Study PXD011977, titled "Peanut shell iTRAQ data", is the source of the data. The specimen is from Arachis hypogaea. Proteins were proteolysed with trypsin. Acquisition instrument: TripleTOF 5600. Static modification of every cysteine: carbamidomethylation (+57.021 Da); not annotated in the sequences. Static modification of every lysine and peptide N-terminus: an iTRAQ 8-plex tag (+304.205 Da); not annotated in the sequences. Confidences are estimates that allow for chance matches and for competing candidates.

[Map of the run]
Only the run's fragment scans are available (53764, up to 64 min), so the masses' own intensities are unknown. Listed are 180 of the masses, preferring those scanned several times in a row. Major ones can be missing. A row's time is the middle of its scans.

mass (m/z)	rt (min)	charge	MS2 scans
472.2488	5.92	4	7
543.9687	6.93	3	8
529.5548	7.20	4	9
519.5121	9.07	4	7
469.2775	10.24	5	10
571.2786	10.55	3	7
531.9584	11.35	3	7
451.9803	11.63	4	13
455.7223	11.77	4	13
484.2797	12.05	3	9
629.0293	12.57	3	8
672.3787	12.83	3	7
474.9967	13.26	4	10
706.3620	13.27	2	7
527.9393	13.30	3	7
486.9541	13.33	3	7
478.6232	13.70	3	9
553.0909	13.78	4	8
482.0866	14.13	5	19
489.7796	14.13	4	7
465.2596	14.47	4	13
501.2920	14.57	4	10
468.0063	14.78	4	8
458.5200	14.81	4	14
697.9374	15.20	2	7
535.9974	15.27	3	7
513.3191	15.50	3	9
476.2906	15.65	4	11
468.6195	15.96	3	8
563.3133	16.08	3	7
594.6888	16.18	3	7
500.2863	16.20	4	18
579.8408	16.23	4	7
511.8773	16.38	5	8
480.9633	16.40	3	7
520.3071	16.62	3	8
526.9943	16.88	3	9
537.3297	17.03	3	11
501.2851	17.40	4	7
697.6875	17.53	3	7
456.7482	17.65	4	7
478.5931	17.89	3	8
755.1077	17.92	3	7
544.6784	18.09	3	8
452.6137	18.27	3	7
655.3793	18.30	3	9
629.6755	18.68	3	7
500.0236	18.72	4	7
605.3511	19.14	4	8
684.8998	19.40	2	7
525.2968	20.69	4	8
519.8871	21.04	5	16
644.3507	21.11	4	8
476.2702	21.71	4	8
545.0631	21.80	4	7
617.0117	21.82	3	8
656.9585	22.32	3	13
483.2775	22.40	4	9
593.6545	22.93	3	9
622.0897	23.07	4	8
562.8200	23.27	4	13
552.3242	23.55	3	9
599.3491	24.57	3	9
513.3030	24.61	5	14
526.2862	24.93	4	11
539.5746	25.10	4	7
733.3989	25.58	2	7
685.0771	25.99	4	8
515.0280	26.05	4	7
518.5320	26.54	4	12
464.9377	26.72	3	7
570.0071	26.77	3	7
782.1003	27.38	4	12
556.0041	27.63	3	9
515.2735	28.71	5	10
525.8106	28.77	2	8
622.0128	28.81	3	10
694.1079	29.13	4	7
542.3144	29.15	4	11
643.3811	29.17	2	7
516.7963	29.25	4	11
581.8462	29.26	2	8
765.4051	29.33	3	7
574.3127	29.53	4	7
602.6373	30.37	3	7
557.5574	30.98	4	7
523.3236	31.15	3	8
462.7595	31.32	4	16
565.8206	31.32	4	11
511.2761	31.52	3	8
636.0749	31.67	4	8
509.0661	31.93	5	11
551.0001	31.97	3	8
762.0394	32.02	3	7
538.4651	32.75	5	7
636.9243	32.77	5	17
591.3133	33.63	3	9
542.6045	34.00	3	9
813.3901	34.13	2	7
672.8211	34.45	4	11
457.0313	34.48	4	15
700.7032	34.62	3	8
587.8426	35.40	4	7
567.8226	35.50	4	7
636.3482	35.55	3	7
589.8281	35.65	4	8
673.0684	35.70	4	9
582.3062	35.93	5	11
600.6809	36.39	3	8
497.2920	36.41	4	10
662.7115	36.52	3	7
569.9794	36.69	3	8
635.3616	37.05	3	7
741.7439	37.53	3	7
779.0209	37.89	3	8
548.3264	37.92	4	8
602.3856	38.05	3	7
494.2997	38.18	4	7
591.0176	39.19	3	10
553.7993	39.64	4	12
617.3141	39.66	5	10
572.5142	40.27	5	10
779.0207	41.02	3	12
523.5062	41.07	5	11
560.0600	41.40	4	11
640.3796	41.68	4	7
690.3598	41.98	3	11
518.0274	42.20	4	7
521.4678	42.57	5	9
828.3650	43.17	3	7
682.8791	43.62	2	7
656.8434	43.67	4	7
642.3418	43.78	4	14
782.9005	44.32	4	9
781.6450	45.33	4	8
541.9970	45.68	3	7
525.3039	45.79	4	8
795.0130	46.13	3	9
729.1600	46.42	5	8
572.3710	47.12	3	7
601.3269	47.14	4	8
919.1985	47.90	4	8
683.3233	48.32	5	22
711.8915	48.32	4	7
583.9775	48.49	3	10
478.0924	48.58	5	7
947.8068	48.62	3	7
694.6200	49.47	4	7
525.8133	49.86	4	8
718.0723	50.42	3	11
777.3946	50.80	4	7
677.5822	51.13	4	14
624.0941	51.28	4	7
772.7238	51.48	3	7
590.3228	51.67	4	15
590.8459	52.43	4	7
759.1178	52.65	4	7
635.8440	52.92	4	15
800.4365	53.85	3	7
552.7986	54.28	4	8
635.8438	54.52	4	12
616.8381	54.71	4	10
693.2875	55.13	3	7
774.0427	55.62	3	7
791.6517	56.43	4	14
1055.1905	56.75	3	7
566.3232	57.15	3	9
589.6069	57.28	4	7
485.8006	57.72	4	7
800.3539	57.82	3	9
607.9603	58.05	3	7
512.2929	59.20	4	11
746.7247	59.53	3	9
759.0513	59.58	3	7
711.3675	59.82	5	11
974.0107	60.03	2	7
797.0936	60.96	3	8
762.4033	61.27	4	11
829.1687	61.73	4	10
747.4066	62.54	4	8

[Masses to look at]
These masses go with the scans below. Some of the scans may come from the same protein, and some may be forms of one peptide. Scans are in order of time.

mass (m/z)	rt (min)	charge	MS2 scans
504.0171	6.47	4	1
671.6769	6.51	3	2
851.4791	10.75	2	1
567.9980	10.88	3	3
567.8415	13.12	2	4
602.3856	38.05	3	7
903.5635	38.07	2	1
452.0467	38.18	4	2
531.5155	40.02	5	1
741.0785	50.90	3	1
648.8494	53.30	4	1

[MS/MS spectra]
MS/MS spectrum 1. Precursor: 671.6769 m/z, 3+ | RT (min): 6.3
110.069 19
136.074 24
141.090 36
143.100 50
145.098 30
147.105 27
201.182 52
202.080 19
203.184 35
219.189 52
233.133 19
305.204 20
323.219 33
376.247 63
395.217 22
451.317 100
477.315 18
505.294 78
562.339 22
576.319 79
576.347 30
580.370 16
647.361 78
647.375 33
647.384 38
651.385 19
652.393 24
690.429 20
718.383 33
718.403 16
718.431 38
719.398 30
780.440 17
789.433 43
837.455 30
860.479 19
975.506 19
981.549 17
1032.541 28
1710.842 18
Assigned peaks: 451.32 = y1 +K | 580.37 = y2 +E | 651.39 = y3 +A | 780.44 = y4 +E | 837.46 = y5 +G | 376.25 = b1 +A | 505.29 = b2 +E | 576.32 = b3 +A | 647.36 = b4 +A | 718.40 = b5 +A | 789.43 = b6 +A | 860.48 = b7 +A | 975.51 = b8 +D | 1032.54 = b9 +G | 562.34 = y2-H2O | 202.08 = int GSG
Candidate sequences:
#1 AEAAAAADGSGGEAEK (prob. 0.99)

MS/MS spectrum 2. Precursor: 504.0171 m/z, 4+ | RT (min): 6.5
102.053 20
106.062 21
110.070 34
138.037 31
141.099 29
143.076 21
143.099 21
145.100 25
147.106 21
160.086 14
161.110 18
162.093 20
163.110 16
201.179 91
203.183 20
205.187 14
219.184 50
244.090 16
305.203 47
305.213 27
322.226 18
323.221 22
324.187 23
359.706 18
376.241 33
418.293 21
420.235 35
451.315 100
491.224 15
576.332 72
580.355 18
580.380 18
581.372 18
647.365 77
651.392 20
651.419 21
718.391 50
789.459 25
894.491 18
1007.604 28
The same neutral mass as scan 1, at another charge and at about the same time. The peaks in common include scan 1's b1, b3, b4, b5, y1 and y3.
Assigned peaks: 451.32 = y1 +K | 580.36 = y2 +E | 651.39 = y3 +A | 894.49 = y6 +GGE | 376.24 = b1 +A | 576.33 = b3 +EA | 647.37 = b4 +A | 718.39 = b5 +A | 244.09 = int ADG | 305.21 = whole tag
Candidate sequences:
#1 AEAAAAADGSGGEAEK (prob. 0.90)

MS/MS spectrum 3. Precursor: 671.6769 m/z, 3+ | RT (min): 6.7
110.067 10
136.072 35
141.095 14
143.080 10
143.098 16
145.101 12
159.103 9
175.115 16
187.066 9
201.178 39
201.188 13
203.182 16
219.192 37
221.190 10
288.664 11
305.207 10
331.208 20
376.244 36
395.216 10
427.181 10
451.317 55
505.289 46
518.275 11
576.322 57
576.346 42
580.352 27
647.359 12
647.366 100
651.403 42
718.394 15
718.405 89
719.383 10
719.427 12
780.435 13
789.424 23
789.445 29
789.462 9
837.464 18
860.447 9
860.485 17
Same precursor as scan 1 and at about the same time. Shared peaks include that scan's b3, b4, b5, b6, b7, y1, y4 and y5.
Assigned peaks: 451.32 = y1 +K | 580.35 = y2 +E | 651.40 = y3 +A | 780.44 = y4 +E | 837.46 = y5 +G | 376.24 = b1 +A | 505.29 = b2 +E | 576.32 = b3 +A | 647.37 = b4 +A | 718.41 = b5 +A | 789.45 = b6 +A | 860.49 = b7 +A | 143.08 = int AA
Candidate sequences:
#1 AEAAAAADGSGGEAEK (prob. 0.99)

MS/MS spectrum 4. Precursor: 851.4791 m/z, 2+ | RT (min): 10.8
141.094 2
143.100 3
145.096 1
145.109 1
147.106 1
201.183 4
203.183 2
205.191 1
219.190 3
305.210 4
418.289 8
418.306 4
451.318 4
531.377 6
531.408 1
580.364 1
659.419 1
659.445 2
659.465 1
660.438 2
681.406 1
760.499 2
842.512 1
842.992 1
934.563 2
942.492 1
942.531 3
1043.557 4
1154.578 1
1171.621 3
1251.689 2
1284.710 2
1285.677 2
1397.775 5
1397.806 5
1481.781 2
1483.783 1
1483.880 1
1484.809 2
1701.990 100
Assigned peaks: 451.32 = y1 +K | 580.36 = y2 +E | 681.41 = y3 +T | 942.49 = y6 +SSS | 1043.56 = y7 +T | 1171.62 = y8 +Q | 1284.71 = y9 +L | 418.29 = b1 +L | 531.38 = b2 +L | 659.45 = b3 +Q | 760.50 = b4 +T | 934.56 = b6 +SS | 1251.69 = b9 +STE | 1154.58 = y8-NH3 | 842.99 = precursor-NH3²⁺ | 1701.99 = precursor
Candidate sequences:
#1 LLQTSSSTEK (prob. 0.99)

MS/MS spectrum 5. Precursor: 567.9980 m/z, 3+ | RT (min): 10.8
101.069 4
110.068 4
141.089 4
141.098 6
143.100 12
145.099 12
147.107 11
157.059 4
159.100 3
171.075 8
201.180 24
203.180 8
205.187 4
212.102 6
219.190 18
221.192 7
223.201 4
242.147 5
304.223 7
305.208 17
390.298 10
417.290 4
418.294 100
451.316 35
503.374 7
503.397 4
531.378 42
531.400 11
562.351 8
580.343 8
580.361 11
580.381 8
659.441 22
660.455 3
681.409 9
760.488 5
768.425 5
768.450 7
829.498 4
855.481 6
Same neutral mass as scan 4, at another charge and at about the same time. Recurring here: that scan's b1, b2, b3, b4, y1, y2 and y3.
Assigned peaks: 451.32 = y1 +K | 580.36 = y2 +E | 681.41 = y3 +T | 768.45 = y4 +S | 855.48 = y5 +S | 418.29 = b1 +L | 531.38 = b2 +L | 659.44 = b3 +Q | 760.49 = b4 +T | 562.35 = y2-H2O | 829.50 = b5-H2O | 390.30 = a1
Candidate sequences:
#1 LLQTSSSTEK (prob. 0.99)

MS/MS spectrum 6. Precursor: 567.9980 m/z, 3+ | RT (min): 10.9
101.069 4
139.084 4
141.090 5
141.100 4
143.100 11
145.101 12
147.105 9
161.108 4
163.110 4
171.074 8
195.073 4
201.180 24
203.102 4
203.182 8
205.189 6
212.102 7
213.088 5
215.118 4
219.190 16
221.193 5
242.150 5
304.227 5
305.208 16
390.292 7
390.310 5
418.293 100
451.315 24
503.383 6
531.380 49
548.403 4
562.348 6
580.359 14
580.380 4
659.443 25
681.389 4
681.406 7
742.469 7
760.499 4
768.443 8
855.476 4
The same precursor as scan 5 and at about the same time. The peaks in common include scan 5's b2, b3, b4, y1, y2, y3, y4 and y5.
Assigned peaks: 451.32 = y1 +K | 580.36 = y2 +E | 681.41 = y3 +T | 768.44 = y4 +S | 855.48 = y5 +S | 418.29 = b1 +L | 531.38 = b2 +L | 659.44 = b3 +Q | 760.50 = b4 +T | 562.35 = y2-H2O | 742.47 = b4-H2O | 503.38 = a2 | 242.15 = int LQ | 101.07 = Imm-Q
Candidate sequences:
#1 LLQTSSSTEK (prob. 0.99)

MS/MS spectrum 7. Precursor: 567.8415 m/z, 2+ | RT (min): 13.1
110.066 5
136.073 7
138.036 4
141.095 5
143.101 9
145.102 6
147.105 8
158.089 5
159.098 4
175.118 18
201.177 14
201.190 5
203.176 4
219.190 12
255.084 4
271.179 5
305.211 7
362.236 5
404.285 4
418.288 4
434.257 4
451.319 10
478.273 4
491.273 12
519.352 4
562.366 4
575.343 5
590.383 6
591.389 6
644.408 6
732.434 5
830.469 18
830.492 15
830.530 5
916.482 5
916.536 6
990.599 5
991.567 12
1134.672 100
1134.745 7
Assigned peaks: 175.12 = y1 +R | 644.41 = y6 | 362.24 = b1 +G | 491.27 = b2 +E | 158.09 = y1-NH3 | 271.18 = y2-NH3 | 1134.67 = precursor | 305.21 = whole tag
Candidate sequences:
#1 GELATALR (prob. 0.90)

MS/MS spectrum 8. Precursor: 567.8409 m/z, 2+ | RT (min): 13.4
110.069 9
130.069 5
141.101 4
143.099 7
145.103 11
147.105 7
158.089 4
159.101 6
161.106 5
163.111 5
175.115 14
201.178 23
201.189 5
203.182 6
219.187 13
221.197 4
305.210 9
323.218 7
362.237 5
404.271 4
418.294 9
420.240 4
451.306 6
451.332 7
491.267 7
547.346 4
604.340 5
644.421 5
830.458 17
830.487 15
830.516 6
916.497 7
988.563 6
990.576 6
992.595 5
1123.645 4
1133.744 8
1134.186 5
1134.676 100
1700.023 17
The same precursor as scan 7 and at about the same time. The peaks in common include that scan's b1, b2 and y6.
Assigned peaks: 644.42 = y6 | 362.24 = b1 +G | 491.27 = b2 +E | 158.09 = y1-NH3 | 1134.68 = precursor | 305.21 = whole tag
Candidate sequences:
#1 GELATALR (prob. 0.90)

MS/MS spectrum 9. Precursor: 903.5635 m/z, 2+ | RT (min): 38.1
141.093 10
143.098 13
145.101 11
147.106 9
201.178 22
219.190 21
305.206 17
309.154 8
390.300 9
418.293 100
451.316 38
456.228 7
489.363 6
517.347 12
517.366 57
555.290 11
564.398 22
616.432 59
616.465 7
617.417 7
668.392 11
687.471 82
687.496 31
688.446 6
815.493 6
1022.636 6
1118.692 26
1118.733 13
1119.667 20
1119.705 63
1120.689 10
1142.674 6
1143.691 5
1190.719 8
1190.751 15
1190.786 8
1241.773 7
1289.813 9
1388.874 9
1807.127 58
Assigned peaks: 451.32 = y1 +K | 564.40 = y2 +I | 1118.69 = y7 | 418.29 = b1 +L | 517.37 = b2 +V | 616.43 = b3 +V | 687.47 = b4 +A | 1142.67 = b8 | 1241.77 = b9 +V | 390.30 = a1 | 489.36 = a2 | 309.15 = int PPN | 555.29 = int PPNFV | 1119.71 = y7 13C
Candidate sequences:
#1 LVVAPPNFVIK at M+1 (prob. 0.80)

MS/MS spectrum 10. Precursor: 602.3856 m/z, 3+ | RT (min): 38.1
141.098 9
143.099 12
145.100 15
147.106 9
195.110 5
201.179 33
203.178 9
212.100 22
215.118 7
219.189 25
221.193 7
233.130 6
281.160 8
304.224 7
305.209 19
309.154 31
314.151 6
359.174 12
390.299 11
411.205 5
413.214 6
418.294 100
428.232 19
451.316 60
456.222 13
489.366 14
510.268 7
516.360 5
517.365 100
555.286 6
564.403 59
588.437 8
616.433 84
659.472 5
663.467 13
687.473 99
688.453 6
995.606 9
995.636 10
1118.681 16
Assigned peaks: 451.32 = y1 +K | 564.40 = y2 +I | 663.47 = y3 +V | 1118.68 = y7 | 418.29 = b1 +L | 517.37 = b2 +V | 616.43 = b3 +V | 687.47 = b4 +A | 995.61 = b7 +PPN | 390.30 = a1 | 489.37 = a2 | 588.44 = a3 | 659.47 = a4 | 195.11 = int PP | 212.10 = int PN | 309.15 = int PPN | 456.22 = int PPNF | 555.29 = int PPNFV | 305.21 = whole tag
Candidate sequences:
#1 LVVAPPNFVIK (prob. 0.99)

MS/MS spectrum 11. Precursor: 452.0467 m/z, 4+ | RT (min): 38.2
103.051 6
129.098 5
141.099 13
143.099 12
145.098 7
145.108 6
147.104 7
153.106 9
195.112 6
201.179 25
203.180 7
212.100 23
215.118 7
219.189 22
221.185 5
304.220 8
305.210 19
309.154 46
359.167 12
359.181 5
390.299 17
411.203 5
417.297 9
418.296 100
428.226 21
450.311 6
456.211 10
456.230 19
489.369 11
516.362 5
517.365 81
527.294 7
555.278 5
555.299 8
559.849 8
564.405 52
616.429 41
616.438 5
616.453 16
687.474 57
Same neutral mass as scan 10, in a different charge state and at about the same time. Shared peaks include that scan's b1, b2, b3, b4 and y2.
Assigned peaks: 564.41 = y2 +IK | 559.85 = y7²⁺ | 418.30 = b1 +L | 517.37 = b2 +V | 616.44 = b3 +V | 687.47 = b4 +A | 390.30 = a1 | 489.37 = a2 | 195.11 = int PP | 309.15 = int PPN
Candidate sequences:
#1 LVVAPPNFVIK (prob. 0.99)

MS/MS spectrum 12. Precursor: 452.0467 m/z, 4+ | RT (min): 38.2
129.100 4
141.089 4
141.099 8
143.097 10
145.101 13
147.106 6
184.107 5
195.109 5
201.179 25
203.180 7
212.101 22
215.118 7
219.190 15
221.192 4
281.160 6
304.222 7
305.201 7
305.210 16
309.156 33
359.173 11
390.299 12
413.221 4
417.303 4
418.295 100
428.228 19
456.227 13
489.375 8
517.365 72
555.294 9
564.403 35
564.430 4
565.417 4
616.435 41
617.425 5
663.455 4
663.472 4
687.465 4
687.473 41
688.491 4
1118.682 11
Same precursor as scan 11 and at about the same time. The peaks in common include that scan's b1, b2, b3, b4 and y2.
Assigned peaks: 564.40 = y2 +IK | 663.47 = y3 +V | 1118.68 = y7 | 418.30 = b1 +L | 517.37 = b2 +V | 616.44 = b3 +V | 687.47 = b4 +A | 390.30 = a1 | 489.38 = a2 | 184.11 = int PN-CO | 212.10 = int PN | 309.16 = int PPN | 359.17 = int PNF | 456.23 = int PPNF | 555.29 = int PPNFV
Candidate sequences:
#1 LVVAPPNFVIK (prob. 0.99)

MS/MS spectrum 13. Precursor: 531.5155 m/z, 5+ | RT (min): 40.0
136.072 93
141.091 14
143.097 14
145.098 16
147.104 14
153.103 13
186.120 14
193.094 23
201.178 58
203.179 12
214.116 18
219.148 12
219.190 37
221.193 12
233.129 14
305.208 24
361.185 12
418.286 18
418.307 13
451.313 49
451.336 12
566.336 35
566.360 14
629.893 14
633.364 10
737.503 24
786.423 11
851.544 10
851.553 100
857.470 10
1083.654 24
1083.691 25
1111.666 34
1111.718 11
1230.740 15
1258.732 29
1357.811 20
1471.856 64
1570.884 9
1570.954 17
Assigned peaks: 451.31 = y1 +K | 566.34 = y2 +D | 786.42 = y4 +GY | 857.47 = y5 +A | 1083.65 = y7 +LL | 737.50 = b1 +K | 851.55 = b2 +N | 1111.67 = b4 +PY | 1258.73 = b5 +F | 1357.81 = b6 +V | 1471.86 = b7 +N | 1570.88 = b8 +V | 1230.74 = a5 | 214.12 = int VN | 361.19 = int FVN | 136.07 = Imm-Y
Candidate sequences:
#1 KNPYFVNVLLAGYDK (prob. 0.99)

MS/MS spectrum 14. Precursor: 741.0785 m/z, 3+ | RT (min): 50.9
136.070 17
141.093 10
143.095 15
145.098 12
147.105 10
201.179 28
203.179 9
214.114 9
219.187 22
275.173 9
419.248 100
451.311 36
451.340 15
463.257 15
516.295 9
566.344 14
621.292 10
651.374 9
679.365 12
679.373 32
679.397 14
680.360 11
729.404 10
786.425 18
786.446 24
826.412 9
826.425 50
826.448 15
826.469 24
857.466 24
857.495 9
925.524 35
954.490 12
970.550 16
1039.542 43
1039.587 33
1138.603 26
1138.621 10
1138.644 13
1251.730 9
Compared with scan 13, the neutral mass is about 432.33 Da lighter. The peaks in common include scan 13's y1, y2, y4 and y5. Moved by the same mass: that scan's b7 to 1039.54 (b6 here).
Assigned peaks: 451.31 = y1 +K | 566.34 = y2 +D | 729.40 = y3 +Y | 786.43 = y4 +G | 857.47 = y5 +A | 970.55 = y6 +L | 419.25 = b1 +N | 679.37 = b3 +PY | 826.45 = b4 +F | 925.52 = b5 +V | 1039.54 = b6 +N | 1138.62 = b7 +V | 651.37 = a3
Candidate sequences:
#1 NPYFVNVLLAGYDK (prob. 0.99)

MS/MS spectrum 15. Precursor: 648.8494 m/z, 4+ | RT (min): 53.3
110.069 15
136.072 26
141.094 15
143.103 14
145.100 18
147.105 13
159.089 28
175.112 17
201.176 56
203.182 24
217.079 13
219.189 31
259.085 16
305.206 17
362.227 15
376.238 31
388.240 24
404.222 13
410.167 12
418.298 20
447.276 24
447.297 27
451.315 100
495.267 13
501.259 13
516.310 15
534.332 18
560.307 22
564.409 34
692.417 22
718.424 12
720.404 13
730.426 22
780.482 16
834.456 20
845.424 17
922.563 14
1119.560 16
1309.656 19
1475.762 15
Assigned peaks: 451.32 = y1 +K | 564.41 = y2 +L | 780.48 = y4 +SE | 922.56 = y6 +AA | 534.33 = b2 +TQ | 720.40 = b3 +W | 834.46 = b4 +N | 516.31 = b2-H2O | 1309.66 = b8-H2O | 692.42 = a3 | 159.09 = Imm-W
Candidate sequences:
#1 TQWNTTYQMLVAASELK (prob. 0.90)

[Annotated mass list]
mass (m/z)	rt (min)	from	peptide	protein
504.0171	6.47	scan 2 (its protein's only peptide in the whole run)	AEAAAAADGSGGEAEK	ADP,ATP carrier protein (A0A444XC33) (rests on one peptide)
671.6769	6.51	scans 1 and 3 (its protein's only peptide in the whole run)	AEAAAAADGSGGEAEK	ADP,ATP carrier protein (A0A444XC33) (rests on one peptide)
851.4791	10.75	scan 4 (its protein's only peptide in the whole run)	LLQTSSSTEK	non-specific serine/threonine protein kinase (A0A444ZKY1) (rests on one peptide)
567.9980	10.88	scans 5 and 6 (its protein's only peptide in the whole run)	LLQTSSSTEK	non-specific serine/threonine protein kinase (A0A444ZKY1) (rests on one peptide)
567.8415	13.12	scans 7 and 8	GELATALR	Proteasome subunit beta (A0A445A0P3)
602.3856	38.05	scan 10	LVVAPPNFVIK	Proteasome subunit beta (A0A445A0P3)
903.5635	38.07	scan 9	LVVAPPNFVIK at M+1 (uncertain)	Proteasome subunit beta (A0A445A0P3), if the peptide is right
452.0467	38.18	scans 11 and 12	LVVAPPNFVIK	Proteasome subunit beta (A0A445A0P3)
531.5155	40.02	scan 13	KNPYFVNVLLAGYDK	Proteasome subunit beta (A0A445A0P3)
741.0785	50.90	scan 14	NPYFVNVLLAGYDK	Proteasome subunit beta (A0A445A0P3)
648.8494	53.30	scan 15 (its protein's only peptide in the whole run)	TQWNTTYQMLVAASELK	BED-type domain-containing protein (A0A445EMG9) (rests on one peptide)

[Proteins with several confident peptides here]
- Scans 7, 8, 10, 11, 12, 13 and 14: 4 peptides of Proteasome subunit beta (Ahy_B03g065046, A0A445A0P3). These scans cover residues 86-108 and 170-180 of its 204 residues. Scan 9 may belong here too.